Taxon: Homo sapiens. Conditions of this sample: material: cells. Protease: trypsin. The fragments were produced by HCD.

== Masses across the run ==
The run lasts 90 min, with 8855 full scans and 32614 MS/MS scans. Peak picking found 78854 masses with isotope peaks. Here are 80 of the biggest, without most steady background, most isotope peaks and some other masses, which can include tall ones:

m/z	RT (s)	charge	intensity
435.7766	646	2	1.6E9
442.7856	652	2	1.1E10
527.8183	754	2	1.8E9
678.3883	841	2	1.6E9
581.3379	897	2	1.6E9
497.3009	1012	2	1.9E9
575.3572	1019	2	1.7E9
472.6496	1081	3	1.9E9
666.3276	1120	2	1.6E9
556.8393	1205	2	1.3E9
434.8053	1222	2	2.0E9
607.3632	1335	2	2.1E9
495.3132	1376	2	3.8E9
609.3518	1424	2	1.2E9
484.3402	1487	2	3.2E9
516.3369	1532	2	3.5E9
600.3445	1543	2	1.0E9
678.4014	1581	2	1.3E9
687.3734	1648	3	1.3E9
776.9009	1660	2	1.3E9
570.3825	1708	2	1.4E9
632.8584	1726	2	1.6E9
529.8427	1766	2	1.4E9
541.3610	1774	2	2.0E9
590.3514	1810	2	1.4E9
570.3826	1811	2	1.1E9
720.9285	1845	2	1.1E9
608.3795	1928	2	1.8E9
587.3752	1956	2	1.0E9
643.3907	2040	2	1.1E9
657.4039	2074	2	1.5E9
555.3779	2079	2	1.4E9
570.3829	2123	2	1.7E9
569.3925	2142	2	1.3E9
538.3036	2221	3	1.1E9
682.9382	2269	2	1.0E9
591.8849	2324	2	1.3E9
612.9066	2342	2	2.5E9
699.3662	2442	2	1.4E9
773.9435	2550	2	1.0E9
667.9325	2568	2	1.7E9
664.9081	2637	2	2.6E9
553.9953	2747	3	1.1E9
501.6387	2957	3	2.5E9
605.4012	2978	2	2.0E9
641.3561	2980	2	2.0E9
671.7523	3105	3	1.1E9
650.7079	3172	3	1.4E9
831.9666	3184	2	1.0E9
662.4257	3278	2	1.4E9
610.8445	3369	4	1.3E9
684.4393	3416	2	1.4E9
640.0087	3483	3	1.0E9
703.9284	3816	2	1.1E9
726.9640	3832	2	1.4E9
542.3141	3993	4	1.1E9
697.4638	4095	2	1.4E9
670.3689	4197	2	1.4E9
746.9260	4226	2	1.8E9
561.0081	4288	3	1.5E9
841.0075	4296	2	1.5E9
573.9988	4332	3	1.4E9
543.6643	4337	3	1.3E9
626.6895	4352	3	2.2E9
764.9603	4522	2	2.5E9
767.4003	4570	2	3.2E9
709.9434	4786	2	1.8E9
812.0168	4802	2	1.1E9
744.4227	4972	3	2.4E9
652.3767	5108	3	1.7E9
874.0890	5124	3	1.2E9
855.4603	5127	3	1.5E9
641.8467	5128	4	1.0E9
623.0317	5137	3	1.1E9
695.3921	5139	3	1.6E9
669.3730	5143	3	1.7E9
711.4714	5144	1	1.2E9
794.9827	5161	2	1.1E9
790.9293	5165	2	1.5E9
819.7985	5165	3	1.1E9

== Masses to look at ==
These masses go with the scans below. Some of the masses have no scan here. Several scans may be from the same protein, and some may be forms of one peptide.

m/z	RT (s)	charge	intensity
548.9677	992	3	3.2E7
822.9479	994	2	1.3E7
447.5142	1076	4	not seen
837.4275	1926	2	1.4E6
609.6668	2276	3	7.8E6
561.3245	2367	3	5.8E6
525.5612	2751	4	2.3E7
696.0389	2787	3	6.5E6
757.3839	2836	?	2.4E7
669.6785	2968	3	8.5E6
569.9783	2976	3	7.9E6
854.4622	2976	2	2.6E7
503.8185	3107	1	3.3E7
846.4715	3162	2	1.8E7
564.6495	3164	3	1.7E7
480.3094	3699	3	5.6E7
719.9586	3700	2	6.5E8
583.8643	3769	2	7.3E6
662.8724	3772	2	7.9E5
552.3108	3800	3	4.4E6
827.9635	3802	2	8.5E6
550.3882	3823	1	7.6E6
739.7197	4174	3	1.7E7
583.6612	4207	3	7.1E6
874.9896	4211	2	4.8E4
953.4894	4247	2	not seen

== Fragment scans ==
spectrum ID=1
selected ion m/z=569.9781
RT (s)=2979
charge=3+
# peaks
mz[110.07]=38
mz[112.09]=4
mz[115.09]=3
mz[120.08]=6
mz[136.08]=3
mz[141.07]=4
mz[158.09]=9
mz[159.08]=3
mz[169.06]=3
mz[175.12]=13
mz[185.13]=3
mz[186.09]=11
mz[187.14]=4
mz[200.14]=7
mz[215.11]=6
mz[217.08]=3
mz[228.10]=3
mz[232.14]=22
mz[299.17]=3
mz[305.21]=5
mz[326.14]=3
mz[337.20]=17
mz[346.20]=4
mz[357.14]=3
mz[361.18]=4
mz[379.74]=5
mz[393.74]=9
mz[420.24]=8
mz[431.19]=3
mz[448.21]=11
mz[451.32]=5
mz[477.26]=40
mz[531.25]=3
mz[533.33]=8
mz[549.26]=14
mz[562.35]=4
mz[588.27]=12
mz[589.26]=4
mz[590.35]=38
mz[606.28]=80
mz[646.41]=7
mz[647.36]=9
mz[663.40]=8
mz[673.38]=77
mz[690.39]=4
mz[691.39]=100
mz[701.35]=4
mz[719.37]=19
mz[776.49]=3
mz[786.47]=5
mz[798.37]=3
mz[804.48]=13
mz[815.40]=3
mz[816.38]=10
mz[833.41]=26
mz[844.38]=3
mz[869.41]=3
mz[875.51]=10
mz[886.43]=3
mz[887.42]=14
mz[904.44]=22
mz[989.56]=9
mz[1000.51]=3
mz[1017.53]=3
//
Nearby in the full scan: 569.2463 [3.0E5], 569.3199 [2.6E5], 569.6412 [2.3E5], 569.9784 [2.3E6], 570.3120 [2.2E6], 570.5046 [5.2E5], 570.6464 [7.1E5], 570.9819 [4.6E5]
Shortlist:
- [TMTpro]-GDLTIANLGTSEGR (very strong, 99%)
Protein: Hepatocyte growth factor receptor (MET, P08581)
Interpreted peaks: 112.09 R-NH3 immonium | 141.07 int(GT-H2O) | 158.09 y1-NH3 | 159.08 int(GT) | 175.12 y1 | 185.13 int(IA) | 186.09 int(AN) | 215.11 y2-NH3 | 217.08 int(SE) | 232.14 y2 | 299.17 int(IAN) | 305.21 tag ion | 361.18 y3 | 431.19 y4-NH3 | 448.21 y4 | 477.26 b2 | 531.25 y5-H2O | 549.26 y5 | 562.35 a3 | 588.27 y6-H2O | 589.26 y6-NH3 | 590.35 b3 | 606.28 y6 | 663.40 a4 | 673.38 b4-H2O | 691.39 b4 | 701.35 y7-H2O | 719.37 y7 | 786.47 b5-H2O | 804.48 b5 | 815.40 y8-H2O | 816.38 y8-NH3 | 833.41 y8 | 875.51 b6 | 886.43 y9-H2O | 887.42 y9-NH3 | 904.44 y9 | 989.56 b7 | 1000.51 y10-NH3 | 1017.53 y10

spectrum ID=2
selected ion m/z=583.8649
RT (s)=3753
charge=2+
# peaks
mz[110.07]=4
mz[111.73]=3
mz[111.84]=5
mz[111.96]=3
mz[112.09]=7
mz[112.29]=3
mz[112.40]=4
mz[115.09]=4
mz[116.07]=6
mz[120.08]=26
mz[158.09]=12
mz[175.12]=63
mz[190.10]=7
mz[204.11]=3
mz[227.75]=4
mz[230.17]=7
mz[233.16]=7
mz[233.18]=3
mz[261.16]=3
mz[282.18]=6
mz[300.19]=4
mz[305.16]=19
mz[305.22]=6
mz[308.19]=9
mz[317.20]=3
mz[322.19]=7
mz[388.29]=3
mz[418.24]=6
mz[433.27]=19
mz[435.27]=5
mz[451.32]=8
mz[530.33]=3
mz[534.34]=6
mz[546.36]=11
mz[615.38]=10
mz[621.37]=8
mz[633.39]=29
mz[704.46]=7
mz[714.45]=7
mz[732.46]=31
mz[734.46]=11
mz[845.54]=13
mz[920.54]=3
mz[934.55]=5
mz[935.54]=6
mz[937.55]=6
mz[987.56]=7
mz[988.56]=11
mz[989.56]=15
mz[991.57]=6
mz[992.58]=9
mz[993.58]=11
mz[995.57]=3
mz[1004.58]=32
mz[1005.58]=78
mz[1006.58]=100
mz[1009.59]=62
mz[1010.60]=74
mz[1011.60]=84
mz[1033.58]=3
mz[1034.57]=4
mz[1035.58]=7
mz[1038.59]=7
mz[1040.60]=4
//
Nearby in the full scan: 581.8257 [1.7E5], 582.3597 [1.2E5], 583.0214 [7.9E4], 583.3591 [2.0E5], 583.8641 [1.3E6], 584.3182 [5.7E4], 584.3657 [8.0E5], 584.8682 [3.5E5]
Shortlist:
- [TMTpro]-QLSVLFR (very strong, 99%)
Protein: Mediator of RNA polymerase II transcription subunit 30 (MED30, Q96HR3)
Interpreted peaks: 112.09 R-NH3 immonium | 120.08 F immonium | 158.09 y1-NH3 | 175.12 y1 | 282.18 int(LSV-H2O) | 300.19 int(LSV) | 305.16 y2-NH3 | 305.22 tag ion | 322.19 y2 | 418.24 y3-NH3 | 433.27 b1 | 435.27 y3 | 534.34 y4 | 546.36 b2 | 615.38 b3-H2O | 621.37 y5 | 633.39 b3 | 704.46 a4 | 714.45 b4-H2O | 732.46 b4 | 734.46 y6 | 845.54 b5

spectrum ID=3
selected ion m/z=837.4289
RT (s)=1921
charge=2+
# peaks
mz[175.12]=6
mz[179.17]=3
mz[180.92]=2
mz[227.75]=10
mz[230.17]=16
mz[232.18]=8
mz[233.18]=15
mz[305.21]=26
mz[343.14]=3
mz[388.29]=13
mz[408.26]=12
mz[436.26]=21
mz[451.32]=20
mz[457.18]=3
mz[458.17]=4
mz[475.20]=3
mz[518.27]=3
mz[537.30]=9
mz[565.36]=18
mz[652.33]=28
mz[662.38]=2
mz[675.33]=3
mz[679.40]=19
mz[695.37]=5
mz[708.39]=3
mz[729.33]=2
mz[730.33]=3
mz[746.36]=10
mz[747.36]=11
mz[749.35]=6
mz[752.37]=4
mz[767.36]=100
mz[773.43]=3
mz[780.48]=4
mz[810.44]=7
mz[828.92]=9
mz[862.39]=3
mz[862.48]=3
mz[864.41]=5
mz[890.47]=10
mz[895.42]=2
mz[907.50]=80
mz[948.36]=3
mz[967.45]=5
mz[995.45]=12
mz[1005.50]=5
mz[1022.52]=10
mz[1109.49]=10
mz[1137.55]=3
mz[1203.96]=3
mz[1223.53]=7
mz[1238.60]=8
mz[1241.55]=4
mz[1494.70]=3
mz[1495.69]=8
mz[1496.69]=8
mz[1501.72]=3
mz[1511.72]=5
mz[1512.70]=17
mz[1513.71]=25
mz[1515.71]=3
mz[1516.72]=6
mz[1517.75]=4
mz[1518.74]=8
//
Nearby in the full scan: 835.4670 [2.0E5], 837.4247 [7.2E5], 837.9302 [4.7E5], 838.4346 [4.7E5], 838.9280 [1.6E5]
Shortlist:
- [TMTpro]-MTDDPMNNK[TMTpro] (very strong, 99%)
Protein: Guanine nucleotide exchange factor VAV2 (VAV2, P52735)
Interpreted peaks: 305.21 tag ion | 343.14 int(PMN) | 408.26 a1 | 436.26 b1 | 451.32 y1 | 458.17 int(DPMN) | 537.30 b2 | 565.36 y2 | 652.33 b3 | 662.38 y3-NH3 | 679.40 y3 | 749.35 b4-H2O | 767.36 b4 | 810.44 y4 | 828.92 parent-NH3²⁺ | 864.41 b5 | 890.47 y5-NH3 | 907.50 y5 | 967.45 a6 | 995.45 b6 | 1005.50 y6-NH3 | 1022.52 y6 | 1109.49 b7 | 1137.55 y7 | 1223.53 b8 | 1238.60 y8

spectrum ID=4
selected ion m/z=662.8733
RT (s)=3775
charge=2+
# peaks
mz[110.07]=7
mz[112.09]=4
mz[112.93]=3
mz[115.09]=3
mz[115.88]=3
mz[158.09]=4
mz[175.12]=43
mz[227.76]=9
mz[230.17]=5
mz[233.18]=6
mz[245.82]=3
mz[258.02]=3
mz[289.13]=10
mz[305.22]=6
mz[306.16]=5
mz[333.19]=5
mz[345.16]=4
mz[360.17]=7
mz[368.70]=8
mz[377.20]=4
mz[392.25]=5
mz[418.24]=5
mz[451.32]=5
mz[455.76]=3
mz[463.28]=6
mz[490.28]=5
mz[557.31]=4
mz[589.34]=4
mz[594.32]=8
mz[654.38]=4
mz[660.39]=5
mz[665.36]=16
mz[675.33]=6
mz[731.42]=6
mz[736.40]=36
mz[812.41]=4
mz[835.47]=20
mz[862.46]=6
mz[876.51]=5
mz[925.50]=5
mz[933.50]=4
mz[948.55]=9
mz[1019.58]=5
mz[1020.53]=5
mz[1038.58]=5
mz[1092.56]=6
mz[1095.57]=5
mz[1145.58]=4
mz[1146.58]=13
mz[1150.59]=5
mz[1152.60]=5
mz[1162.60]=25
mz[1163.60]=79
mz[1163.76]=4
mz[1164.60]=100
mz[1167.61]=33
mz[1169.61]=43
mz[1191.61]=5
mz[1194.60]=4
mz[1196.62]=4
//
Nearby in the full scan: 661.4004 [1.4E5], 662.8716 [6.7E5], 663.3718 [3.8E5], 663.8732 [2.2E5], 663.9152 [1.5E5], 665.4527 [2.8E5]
Shortlist:
- [TMTpro]-SAMAAVLAMR (very strong, 99%)
Protein: Protein PML (PML, P29590)
Interpreted peaks: 112.09 R-NH3 immonium | 158.09 y1-NH3 | 175.12 y1 | 289.13 y2-NH3 | 305.22 tag ion | 306.16 y2 | 345.16 int(AMAA) | 360.17 y3-NH3 | 377.20 y3 | 392.25 b1 | 463.28 b2 | 490.28 y4 | 594.32 b3 | 660.39 y6 | 665.36 b4 | 731.42 y7 | 736.40 b5 | 835.47 b6 | 862.46 y8 | 933.50 y9 | 948.55 b7 | 1019.58 b8

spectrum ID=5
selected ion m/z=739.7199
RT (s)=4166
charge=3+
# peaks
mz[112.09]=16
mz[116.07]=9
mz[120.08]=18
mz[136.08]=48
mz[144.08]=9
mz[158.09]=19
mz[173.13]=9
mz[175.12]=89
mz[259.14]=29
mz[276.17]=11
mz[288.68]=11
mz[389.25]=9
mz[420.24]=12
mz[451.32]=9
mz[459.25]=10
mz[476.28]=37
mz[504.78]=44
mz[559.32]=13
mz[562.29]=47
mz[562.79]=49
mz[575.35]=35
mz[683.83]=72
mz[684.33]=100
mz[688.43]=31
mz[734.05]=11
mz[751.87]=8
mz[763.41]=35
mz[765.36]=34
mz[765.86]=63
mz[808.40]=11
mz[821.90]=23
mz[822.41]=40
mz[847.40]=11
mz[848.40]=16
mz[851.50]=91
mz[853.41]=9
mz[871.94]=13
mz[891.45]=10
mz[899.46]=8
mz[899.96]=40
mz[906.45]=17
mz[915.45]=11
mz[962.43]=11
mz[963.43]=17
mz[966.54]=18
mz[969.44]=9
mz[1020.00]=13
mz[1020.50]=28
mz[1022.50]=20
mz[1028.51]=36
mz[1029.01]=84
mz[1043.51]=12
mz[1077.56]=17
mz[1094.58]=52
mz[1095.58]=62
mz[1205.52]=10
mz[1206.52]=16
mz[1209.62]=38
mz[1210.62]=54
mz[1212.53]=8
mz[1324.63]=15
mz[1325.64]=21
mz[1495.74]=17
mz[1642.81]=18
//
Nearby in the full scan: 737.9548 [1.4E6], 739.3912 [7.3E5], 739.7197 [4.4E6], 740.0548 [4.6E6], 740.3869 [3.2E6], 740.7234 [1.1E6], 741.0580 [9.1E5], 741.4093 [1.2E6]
Shortlist:
- [TMTpro]-DRFGIDDQDYLVSLTR (very strong, 99%)
Protein: Phosphatidylinositol 5-phosphate 4-kinase type-2 gamma (PIP4K2C, Q8TBX8)
Interpreted peaks: 112.09 R-NH3 immonium | 120.08 F immonium | 136.08 Y immonium | 158.09 y1-NH3 | 175.12 y1 | 259.14 y2-NH3 | 276.17 y2 | 288.68 b2²⁺ | 389.25 y3 | 420.24 b1 | 459.25 y4-NH3 | 476.28 y4 | 504.78 b6²⁺ | 559.32 b2-NH3 | 562.29 b7²⁺ | 562.79 b7²⁺+i | 575.35 y5 | 683.83 b9²⁺ | 684.33 b9²⁺+i | 688.43 y6 | 734.05 parent-NH3³⁺ | 763.41 b4-NH3 | 765.36 b10²⁺ | 821.90 b11²⁺ | 822.41 b11²⁺+i | 851.50 y7 | 899.46 y15²⁺ | 1077.56 y9-NH3 | 1094.58 y9 | 1095.58 y9+i | 1209.62 y10 | 1210.62 y10+i | 1324.63 y11 | 1325.64 y11+i | 1642.81 b11

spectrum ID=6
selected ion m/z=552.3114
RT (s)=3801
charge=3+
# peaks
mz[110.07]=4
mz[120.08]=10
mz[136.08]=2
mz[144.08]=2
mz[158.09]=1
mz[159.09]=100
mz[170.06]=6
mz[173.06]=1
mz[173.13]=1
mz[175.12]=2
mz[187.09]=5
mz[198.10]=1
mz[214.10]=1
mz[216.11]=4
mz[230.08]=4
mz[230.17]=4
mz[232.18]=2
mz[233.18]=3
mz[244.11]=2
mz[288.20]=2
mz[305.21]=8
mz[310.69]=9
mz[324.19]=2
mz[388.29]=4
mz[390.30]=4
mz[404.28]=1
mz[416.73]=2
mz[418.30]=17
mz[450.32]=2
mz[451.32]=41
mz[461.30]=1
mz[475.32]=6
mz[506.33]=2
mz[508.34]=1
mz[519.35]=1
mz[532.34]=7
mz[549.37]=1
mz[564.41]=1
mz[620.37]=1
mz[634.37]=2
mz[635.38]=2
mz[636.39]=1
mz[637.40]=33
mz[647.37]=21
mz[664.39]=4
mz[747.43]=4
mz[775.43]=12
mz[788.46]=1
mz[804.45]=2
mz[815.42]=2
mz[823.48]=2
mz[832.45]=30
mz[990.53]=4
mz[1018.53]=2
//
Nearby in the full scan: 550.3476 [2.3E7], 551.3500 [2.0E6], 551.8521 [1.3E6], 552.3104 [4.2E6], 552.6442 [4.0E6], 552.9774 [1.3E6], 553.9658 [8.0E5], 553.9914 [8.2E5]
Shortlist:
- [TMTpro]-IGGDQGWWK[TMTpro] (very strong, 99%)
Protein: Guanine nucleotide exchange factor VAV2 (VAV2, P52735)
Interpreted peaks: 159.09 W immonium | 173.06 int(GD) | 216.11 int(GW-CO) | 230.08 int(GGD) | 244.11 int(GW) | 305.21 tag ion | 310.69 y2-NH3²⁺ | 390.30 a1 | 418.30 b1 | 451.32 y1 | 475.32 b2 | 532.34 b3 | 620.37 y2-NH3 | 637.40 y2 | 647.37 b4 | 747.43 a5 | 775.43 b5 | 804.45 a6 | 815.42 b6-NH3 | 823.48 y3 | 832.45 b6 | 990.53 a7 | 1018.53 b7

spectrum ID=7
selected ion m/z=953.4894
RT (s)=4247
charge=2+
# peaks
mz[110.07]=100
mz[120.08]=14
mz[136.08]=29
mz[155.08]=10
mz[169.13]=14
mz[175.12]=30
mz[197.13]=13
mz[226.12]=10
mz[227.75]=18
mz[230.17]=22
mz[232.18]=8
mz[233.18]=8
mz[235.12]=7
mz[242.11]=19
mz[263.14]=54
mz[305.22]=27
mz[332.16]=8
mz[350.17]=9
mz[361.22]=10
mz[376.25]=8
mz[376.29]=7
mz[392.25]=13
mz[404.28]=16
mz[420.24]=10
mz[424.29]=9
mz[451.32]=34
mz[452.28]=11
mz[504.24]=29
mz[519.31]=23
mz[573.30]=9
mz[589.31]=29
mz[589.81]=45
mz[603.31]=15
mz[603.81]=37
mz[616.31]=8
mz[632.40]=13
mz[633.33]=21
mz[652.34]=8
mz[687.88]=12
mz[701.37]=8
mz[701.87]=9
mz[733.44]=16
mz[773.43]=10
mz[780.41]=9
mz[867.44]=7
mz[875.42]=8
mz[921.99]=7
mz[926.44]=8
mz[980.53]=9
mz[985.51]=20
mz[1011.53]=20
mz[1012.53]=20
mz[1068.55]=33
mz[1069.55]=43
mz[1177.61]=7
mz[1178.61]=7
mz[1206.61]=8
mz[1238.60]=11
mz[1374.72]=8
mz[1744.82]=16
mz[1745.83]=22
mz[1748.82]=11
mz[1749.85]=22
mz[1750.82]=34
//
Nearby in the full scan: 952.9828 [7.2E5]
Shortlist:
- [TMTpro]-FSEEEISFPPTYR (strong, 90%)
Protein: Phosphatidylinositol 3,4,5-trisphosphate 5-phosphatase 2 (INPPL1, O15357)
Interpreted peaks: 120.08 F immonium | 136.08 Y immonium | 175.12 y1 | 305.22 tag ion | 424.29 a1 | 452.28 b1 | 616.31 y5-NH3 | 633.33 y5 | 780.41 y6 | 867.44 y7 | 926.44 b5 | 980.53 y8 | 1238.60 y10

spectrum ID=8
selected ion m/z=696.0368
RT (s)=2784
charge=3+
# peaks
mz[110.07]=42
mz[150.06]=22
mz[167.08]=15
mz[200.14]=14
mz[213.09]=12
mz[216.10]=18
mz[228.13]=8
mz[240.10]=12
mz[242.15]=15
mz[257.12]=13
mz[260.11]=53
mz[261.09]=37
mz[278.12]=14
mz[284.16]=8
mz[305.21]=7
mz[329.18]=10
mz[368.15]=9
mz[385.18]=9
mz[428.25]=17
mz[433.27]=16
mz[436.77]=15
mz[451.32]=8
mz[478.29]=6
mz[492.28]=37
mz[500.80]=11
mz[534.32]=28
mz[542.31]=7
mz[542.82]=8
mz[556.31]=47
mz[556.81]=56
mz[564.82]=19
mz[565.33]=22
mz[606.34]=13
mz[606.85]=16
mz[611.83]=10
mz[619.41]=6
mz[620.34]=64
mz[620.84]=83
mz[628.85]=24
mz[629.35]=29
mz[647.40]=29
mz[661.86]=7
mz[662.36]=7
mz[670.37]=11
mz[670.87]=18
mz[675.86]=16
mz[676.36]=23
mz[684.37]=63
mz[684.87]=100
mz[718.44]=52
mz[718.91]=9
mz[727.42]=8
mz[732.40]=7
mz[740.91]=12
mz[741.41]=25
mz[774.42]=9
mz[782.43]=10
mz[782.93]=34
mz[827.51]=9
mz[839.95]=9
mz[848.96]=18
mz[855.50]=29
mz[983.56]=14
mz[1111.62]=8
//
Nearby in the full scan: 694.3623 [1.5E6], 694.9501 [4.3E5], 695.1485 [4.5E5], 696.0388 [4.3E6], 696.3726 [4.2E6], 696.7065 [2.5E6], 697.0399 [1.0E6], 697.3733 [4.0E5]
Shortlist:
- [TMTpro]-QTIAHQQQQLTNLQM (very strong, 99%)
Protein: Poly(U)-binding-splicing factor PUF60 (PUF60, Q9UHX1)
Interpreted peaks: 110.07 H immonium | 150.06 y1 | 200.14 int(NL-CO) | 216.10 int(TN) | 228.13 int(NL) | 242.15 int(QL) | 257.12 int(QQ) | 260.11 y2-H2O | 261.09 y2-NH3 | 278.12 y2 | 305.21 tag ion | 329.18 int(LTN) | 385.18 int(QQQ) | 428.25 b5²⁺ | 433.27 b1 | 492.28 b6²⁺ | 534.32 b2 | 556.31 b7²⁺ | 556.81 b7²⁺+i | 611.83 b8-NH3²⁺ | 619.41 a3 | 620.34 b8²⁺ | 620.84 b8²⁺+i | 647.40 b3 | 675.86 b9-NH3²⁺ | 676.36 b9-NH3²⁺+i | 684.37 b9²⁺ | 684.87 b9²⁺+i | 718.44 b4 | 732.40 b10-NH3²⁺ | 740.91 b10²⁺ | 782.43 b11-H2O²⁺ | 827.51 a5 | 839.95 b12-NH3²⁺ | 855.50 b5 | 983.56 b6 | 1111.62 b7

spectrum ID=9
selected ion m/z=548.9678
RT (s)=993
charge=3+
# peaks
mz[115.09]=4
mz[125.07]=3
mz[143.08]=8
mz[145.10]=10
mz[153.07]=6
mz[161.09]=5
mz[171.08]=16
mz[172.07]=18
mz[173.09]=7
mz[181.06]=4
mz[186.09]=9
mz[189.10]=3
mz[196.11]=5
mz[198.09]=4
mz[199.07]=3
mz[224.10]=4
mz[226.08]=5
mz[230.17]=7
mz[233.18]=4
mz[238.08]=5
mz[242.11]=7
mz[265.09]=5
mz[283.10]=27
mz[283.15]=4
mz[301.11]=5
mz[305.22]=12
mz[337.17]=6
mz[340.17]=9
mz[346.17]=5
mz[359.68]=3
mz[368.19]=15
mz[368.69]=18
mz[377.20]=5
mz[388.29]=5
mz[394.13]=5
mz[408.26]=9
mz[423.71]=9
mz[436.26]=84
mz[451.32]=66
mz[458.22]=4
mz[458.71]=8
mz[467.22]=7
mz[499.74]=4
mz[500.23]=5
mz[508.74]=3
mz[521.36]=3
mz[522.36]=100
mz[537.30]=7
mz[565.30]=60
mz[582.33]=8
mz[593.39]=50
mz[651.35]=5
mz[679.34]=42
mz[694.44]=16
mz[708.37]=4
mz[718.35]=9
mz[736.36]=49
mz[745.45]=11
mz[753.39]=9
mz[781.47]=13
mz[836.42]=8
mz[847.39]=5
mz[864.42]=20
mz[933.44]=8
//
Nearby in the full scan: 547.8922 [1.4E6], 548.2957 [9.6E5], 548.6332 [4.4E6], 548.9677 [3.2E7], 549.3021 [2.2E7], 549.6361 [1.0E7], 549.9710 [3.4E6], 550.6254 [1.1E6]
Shortlist:
- [TMTpro]-MENGQSTAAK[TMTpro] (very strong, 99%)
Protein: Poly(U)-binding-splicing factor PUF60 (PUF60, Q9UHX1)
Interpreted peaks: 115.09 int(AA-CO) | 143.08 int(AA) | 145.10 int(TA-CO) | 172.07 int(NG) | 173.09 int(TA) | 186.09 int(GQ) | 283.10 int(ENG-H2O) | 301.11 int(ENG) | 305.22 tag ion | 408.26 a1 | 436.26 b1 | 451.32 y1 | 522.36 y2 | 537.30 a2 | 565.30 b2 | 593.39 y3 | 651.35 a3 | 679.34 b3 | 694.44 y4 | 708.37 a4 | 718.35 b4-H2O | 736.36 b4 | 781.47 y5 | 836.42 a5 | 847.39 b5-NH3 | 864.42 b5 | 933.44 b6-H2O

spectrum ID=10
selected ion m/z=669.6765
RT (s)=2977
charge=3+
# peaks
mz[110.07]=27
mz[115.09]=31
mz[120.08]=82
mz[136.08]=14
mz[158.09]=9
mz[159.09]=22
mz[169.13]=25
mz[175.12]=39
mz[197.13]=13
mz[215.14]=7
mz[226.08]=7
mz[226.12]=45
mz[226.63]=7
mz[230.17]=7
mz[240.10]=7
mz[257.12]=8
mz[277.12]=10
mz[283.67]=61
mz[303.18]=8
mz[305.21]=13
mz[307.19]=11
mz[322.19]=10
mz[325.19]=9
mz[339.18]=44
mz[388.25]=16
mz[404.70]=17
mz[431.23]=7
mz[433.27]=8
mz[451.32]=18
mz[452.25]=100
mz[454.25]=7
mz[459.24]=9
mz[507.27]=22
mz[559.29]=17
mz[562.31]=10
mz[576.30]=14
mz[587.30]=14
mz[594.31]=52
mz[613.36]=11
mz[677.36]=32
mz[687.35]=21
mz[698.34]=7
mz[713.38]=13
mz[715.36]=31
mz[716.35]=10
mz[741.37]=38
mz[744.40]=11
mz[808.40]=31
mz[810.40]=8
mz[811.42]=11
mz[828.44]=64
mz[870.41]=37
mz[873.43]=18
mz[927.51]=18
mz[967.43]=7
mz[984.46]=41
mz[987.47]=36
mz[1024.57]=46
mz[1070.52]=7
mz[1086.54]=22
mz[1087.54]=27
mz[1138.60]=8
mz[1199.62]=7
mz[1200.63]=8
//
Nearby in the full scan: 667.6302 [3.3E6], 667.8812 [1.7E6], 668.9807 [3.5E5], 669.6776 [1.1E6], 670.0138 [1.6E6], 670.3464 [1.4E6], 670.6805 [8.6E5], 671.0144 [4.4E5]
Shortlist:
- [TMTpro]-M[Oxidation]PQMIVNWQQQQR (very strong, 99%)
Protein: Large ribosomal subunit protein mL64 (GADD45GIP1, Q8TAE8)
Interpreted peaks: 158.09 y1-NH3 | 159.09 W immonium | 175.12 y1 | 303.18 y2 | 305.21 tag ion | 431.23 y3 | 452.25 b1 | 559.29 y4 | 613.36 b3-CH4SO | 677.36 b3 | 687.35 y5 | 744.40 b4-CH4SO | 808.40 b4 | 873.43 y6 | 987.47 y7 | 1086.54 y8 | 1087.54 y8+i | 1199.62 y9 | 1200.63 y9+i

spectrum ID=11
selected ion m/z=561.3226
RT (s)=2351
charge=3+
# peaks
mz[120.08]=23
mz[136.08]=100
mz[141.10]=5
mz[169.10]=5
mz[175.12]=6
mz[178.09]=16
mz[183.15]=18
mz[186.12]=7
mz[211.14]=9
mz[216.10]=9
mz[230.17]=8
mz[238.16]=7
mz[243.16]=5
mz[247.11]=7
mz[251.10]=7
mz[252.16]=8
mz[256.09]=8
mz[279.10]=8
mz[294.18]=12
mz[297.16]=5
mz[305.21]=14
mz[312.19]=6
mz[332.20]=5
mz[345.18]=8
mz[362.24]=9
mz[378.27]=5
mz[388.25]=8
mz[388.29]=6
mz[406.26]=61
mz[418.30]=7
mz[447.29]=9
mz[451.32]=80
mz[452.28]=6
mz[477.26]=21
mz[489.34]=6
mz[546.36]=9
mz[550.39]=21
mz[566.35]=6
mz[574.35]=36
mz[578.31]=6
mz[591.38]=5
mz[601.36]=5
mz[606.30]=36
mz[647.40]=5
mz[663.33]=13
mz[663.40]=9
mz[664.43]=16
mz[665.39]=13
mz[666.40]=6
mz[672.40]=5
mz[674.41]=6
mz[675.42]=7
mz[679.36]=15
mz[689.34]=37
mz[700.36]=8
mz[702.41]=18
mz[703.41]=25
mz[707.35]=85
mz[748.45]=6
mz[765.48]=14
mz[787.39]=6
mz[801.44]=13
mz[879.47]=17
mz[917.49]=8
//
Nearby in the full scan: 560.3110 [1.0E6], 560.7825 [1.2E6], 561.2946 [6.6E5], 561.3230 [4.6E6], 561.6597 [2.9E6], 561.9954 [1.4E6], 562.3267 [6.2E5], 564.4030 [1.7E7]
Shortlist:
- [TMTpro]-GDETPLTNVK[TMTpro] (very strong, 99%)
Protein: Bromodomain-containing protein 8 (BRD8, Q9H0E9)
Interpreted peaks: 294.18 int(TPL-H2O) | 305.21 tag ion | 312.19 int(TPL) | 362.24 b1 | 451.32 y1 | 477.26 b2 | 550.39 y2 | 578.31 a3 | 606.30 b3 | 647.40 y3-NH3 | 664.43 y3 | 679.36 a4 | 689.34 b4-H2O | 707.35 b4 | 748.45 y4-NH3 | 765.48 y4 | 917.49 b6

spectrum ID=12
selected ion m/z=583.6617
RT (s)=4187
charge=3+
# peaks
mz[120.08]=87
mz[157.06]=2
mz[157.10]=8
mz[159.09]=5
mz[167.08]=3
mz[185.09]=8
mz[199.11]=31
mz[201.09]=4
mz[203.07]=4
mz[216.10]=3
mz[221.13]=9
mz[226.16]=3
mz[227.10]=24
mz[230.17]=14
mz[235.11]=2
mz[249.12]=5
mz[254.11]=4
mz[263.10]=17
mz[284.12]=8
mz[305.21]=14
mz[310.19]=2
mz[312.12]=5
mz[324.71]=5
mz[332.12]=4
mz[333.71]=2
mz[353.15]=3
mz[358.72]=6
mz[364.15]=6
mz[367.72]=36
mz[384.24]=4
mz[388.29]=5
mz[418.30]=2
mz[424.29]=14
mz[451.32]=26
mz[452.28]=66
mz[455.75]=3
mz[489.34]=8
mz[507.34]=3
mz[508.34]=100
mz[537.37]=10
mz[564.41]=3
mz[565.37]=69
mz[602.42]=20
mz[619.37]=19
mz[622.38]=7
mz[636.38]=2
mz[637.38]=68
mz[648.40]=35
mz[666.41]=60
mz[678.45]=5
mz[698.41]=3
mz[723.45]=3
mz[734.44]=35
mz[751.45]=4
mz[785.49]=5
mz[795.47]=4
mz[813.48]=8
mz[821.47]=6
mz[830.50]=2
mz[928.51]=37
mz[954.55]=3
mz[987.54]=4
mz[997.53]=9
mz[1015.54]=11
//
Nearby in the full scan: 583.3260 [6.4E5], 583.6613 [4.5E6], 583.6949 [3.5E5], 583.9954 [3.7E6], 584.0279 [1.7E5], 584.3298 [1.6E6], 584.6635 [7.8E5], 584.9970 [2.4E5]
Shortlist:
- [TMTpro]-FLTFDSPEGK[TMTpro] (very strong, 99%)
Protein: Threonine--tRNA ligase, mitochondrial (TARS2, Q9BW92)
Interpreted peaks: 120.08 F immonium | 157.10 int(SP-CO) | 167.08 int(SP-H2O) | 185.09 int(SP) | 199.11 int(PE-CO) | 203.07 int(DS) | 221.13 int(TF-CO) | 226.16 y1²⁺ | 227.10 int(PE) | 235.11 int(FD-CO) | 249.12 int(TF) | 263.10 int(FD) | 284.12 int(PEG) | 305.21 tag ion | 310.19 y3-H2O²⁺ | 358.72 y4-H2O²⁺ | 364.15 int(TFD) | 367.72 y4²⁺ | 424.29 a1 | 451.32 y1 | 452.28 b1 | 508.34 y2 | 537.37 a2 | 565.37 b2 | 619.37 y3-H2O | 637.38 y3 | 648.40 b3-H2O | 666.41 b3 | 734.44 y4 | 785.49 a4 | 795.47 b4-H2O | 813.48 b4 | 821.47 y5 | 928.51 b5 | 987.54 a6 | 997.53 b6-H2O | 1015.54 b6

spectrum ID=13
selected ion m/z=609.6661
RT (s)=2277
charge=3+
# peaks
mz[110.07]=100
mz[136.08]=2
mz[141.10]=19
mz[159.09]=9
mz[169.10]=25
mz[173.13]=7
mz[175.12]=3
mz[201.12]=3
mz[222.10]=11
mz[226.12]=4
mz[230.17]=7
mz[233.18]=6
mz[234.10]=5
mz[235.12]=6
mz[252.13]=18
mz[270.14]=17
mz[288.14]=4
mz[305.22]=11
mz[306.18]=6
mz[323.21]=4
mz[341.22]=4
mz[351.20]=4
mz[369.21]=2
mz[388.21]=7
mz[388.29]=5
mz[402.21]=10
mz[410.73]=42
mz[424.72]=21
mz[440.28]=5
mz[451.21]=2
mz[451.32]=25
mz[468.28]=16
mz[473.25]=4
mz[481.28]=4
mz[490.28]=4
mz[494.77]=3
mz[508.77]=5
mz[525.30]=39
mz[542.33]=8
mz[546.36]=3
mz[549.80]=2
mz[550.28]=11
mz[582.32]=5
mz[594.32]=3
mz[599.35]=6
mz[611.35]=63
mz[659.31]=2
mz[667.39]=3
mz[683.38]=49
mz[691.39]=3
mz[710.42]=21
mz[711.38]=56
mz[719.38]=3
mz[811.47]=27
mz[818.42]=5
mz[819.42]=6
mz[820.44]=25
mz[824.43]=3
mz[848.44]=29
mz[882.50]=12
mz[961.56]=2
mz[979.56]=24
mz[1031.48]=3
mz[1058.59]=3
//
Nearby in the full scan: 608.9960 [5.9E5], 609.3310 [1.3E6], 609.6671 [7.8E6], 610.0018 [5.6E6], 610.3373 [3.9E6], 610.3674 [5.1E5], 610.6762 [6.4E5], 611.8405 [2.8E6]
Shortlist:
- [TMTpro]-YGWHPATVC[Carbamidomethyl]K[TMTpro] (very strong, 99%)
Protein: Mothers against decapentaplegic homolog 2 (SMAD2, Q15796) (or a close relative)
Interpreted peaks: 110.07 H immonium | 136.08 Y immonium | 141.10 int(PA-CO) | 159.09 W immonium | 169.10 int(PA) | 173.13 int(TV-CO) | 201.12 int(TV) | 235.12 int(HP) | 252.13 int(PAT-H2O) | 270.14 int(PAT) | 305.22 tag ion | 306.18 y2²⁺ | 369.21 int(PATV) | 424.72 b4²⁺ | 440.28 a1 | 451.32 y1 | 468.28 b1 | 473.25 b5²⁺ | 481.28 y6-H2O²⁺ | 490.28 y6²⁺ | 508.77 b6²⁺ | 525.30 b2 | 549.80 y7-H2O²⁺ | 550.28 b7-H2O²⁺ | 594.32 y2-NH3 | 611.35 y2 | 683.38 a3 | 710.42 y3 | 711.38 b3 | 811.47 y4 | 820.44 a4 | 848.44 b4 | 882.50 y5 | 961.56 y6-H2O | 979.56 y6

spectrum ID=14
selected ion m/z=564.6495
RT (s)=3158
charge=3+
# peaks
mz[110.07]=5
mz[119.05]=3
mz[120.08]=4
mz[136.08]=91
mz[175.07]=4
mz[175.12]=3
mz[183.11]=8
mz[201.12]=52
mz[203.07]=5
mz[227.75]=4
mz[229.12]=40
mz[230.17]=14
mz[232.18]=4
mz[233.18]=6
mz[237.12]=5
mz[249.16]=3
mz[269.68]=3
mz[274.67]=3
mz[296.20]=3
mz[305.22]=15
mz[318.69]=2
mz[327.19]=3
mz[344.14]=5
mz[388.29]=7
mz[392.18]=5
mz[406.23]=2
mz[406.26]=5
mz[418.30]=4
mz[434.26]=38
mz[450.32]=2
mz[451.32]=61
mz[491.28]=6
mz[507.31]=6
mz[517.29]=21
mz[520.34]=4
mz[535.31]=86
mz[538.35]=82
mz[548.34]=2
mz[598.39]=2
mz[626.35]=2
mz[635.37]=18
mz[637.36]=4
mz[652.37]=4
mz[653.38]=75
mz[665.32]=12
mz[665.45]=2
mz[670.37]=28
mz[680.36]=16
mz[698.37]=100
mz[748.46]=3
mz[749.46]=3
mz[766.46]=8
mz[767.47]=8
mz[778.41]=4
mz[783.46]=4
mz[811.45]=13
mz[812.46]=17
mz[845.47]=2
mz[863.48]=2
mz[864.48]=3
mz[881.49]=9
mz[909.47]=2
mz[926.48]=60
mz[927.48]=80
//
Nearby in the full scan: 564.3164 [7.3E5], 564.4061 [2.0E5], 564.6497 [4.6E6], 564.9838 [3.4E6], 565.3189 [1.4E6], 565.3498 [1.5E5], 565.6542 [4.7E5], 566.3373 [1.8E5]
Shortlist:
- [TMTpro]-ETYLDLDSK[TMTpro] (very strong, 99%)
Protein: Structural maintenance of chromosomes protein 6 (SMC6, Q96SB8)
Interpreted peaks: 136.08 Y immonium | 175.07 int(DS-CO) | 201.12 int(LD-CO) | 203.07 int(DS) | 229.12 int(LD) | 269.68 y2²⁺ | 305.22 tag ion | 344.14 int(DLD) | 392.18 int(YLD) | 406.26 a1 | 434.26 b1 | 451.32 y1 | 507.31 a2 | 517.29 b2-H2O | 520.34 y2-H2O | 535.31 b2 | 538.35 y2 | 635.37 y3-H2O | 653.38 y3 | 670.37 a3 | 680.36 b3-H2O | 698.37 b3 | 748.46 y4-H2O | 766.46 y4 | 783.46 a4 | 811.45 b4 | 863.48 y5-H2O | 881.49 y5 | 926.48 b5

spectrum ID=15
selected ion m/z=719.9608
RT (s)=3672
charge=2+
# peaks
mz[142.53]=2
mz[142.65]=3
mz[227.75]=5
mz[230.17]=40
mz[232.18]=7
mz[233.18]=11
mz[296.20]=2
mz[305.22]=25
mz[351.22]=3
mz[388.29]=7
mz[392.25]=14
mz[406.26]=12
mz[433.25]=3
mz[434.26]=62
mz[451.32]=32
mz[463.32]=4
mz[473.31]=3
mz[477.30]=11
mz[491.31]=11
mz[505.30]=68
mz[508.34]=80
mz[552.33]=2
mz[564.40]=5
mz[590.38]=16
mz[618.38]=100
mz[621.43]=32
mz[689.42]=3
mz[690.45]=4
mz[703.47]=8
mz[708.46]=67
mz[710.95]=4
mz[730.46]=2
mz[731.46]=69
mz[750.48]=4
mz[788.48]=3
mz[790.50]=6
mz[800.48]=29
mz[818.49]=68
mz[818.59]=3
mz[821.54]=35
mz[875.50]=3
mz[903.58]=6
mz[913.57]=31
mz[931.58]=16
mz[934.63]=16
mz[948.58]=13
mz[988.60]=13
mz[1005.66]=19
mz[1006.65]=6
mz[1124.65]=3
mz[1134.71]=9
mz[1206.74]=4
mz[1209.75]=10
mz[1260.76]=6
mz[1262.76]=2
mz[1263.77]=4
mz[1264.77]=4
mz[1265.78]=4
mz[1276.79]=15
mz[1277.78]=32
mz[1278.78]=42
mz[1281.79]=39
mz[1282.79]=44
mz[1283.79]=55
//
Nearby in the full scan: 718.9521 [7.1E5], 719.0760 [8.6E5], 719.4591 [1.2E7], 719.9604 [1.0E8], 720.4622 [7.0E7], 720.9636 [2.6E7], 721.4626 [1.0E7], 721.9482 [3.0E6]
Shortlist:
- [TMTpro]-EALLSIGK[TMTpro] (very strong, 99%)
Protein: Protein FAM136A (FAM136A, Q96C01)
Interpreted peaks: 305.22 tag ion | 406.26 a1 | 434.26 b1 | 451.32 y1 | 477.30 a2 | 491.31 y2-NH3 | 505.30 b2 | 508.34 y2 | 590.38 a3 | 618.38 b3 | 621.43 y3 | 690.45 y4-H2O | 703.47 a4 | 708.46 y4 | 710.95 parent-H2O²⁺ | 731.46 b4 | 790.50 a5 | 800.48 b5-H2O | 818.49 b5 | 821.54 y5 | 903.58 a6 | 913.57 b6-H2O | 931.58 b6 | 934.63 y6 | 988.60 b7 | 1005.66 y7

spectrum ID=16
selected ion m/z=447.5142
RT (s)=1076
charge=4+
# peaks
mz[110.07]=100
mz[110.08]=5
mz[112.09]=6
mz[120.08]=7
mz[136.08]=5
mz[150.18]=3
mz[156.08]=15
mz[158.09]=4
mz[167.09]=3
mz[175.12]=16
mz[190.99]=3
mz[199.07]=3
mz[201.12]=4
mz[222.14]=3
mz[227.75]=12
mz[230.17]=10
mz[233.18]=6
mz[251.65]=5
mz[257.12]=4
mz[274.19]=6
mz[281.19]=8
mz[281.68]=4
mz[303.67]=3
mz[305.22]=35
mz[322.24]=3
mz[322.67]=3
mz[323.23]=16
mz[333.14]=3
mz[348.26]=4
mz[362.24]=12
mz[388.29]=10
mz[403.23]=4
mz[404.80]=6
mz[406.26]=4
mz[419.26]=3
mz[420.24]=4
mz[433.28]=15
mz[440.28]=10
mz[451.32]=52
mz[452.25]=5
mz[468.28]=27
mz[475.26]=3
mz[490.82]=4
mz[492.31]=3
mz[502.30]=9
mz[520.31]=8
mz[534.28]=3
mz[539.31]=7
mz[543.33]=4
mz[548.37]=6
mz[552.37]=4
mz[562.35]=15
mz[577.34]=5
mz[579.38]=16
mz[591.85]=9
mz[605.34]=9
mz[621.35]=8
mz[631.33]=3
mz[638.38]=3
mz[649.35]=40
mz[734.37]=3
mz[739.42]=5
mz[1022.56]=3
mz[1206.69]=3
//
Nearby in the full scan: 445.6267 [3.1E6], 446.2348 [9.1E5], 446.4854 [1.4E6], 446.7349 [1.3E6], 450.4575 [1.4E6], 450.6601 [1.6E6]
Shortlist: no peptide assigned

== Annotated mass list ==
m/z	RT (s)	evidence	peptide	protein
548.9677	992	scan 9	[TMTpro]-MENGQSTAAK[TMTpro]	PUF60
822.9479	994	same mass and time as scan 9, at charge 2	[TMTpro]-MENGQSTAAK[TMTpro]	PUF60
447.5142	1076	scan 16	no label	-
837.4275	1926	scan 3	[TMTpro]-MTDDPMNNK[TMTpro]	VAV2
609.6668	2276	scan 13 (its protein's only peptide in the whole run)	[TMTpro]-YGWHPATVC[Carbamidomethyl]K[TMTpro]	SMAD2 (or a close relative) (rests on one peptide)
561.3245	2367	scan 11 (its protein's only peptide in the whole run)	[TMTpro]-GDETPLTNVK[TMTpro]	BRD8 (rests on one peptide)
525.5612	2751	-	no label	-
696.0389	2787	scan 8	[TMTpro]-QTIAHQQQQLTNLQM	PUF60
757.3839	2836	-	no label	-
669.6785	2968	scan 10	[TMTpro]-M[Oxidation]PQMIVNWQQQQR	GADD45GIP1
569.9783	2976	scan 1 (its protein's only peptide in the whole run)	[TMTpro]-GDLTIANLGTSEGR	MET (rests on one peptide)
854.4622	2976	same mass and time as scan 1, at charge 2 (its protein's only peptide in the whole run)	[TMTpro]-GDLTIANLGTSEGR	MET (rests on one peptide)
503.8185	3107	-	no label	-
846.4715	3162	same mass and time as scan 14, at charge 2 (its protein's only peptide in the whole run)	[TMTpro]-ETYLDLDSK[TMTpro]	SMC6 (rests on one peptide)
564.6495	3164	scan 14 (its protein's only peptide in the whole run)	[TMTpro]-ETYLDLDSK[TMTpro]	SMC6 (rests on one peptide)
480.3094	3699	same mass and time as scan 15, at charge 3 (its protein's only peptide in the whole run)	[TMTpro]-EALLSIGK[TMTpro]	FAM136A (rests on one peptide)
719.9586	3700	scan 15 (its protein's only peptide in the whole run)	[TMTpro]-EALLSIGK[TMTpro]	FAM136A (rests on one peptide)
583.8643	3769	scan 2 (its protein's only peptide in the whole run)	[TMTpro]-QLSVLFR	MED30 (rests on one peptide)
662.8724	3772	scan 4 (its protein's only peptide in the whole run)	[TMTpro]-SAMAAVLAMR	PML (rests on one peptide)
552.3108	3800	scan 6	[TMTpro]-IGGDQGWWK[TMTpro]	VAV2
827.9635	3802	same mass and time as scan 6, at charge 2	[TMTpro]-IGGDQGWWK[TMTpro]	VAV2
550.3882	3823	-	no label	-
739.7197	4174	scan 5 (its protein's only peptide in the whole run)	[TMTpro]-DRFGIDDQDYLVSLTR	PIP4K2C (rests on one peptide)
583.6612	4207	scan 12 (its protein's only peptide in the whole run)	[TMTpro]-FLTFDSPEGK[TMTpro]	TARS2 (rests on one peptide)
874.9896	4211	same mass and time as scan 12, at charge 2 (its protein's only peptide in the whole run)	[TMTpro]-FLTFDSPEGK[TMTpro]	TARS2 (rests on one peptide)
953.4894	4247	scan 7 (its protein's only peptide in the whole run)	[TMTpro]-FSEEEISFPPTYR	INPPL1 (rests on one peptide)

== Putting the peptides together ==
- Scans 3 and 6: 2 peptides of Guanine nucleotide exchange factor VAV2 (VAV2, P52735). These scans cover residues 457-465 and 849-857 of its 878 residues.
- Scans 8 and 9: 2 peptides of Poly(U)-binding-splicing factor PUF60 (PUF60, Q9UHX1). These scans cover residues 44-53 and 86-100 of its 559 residues.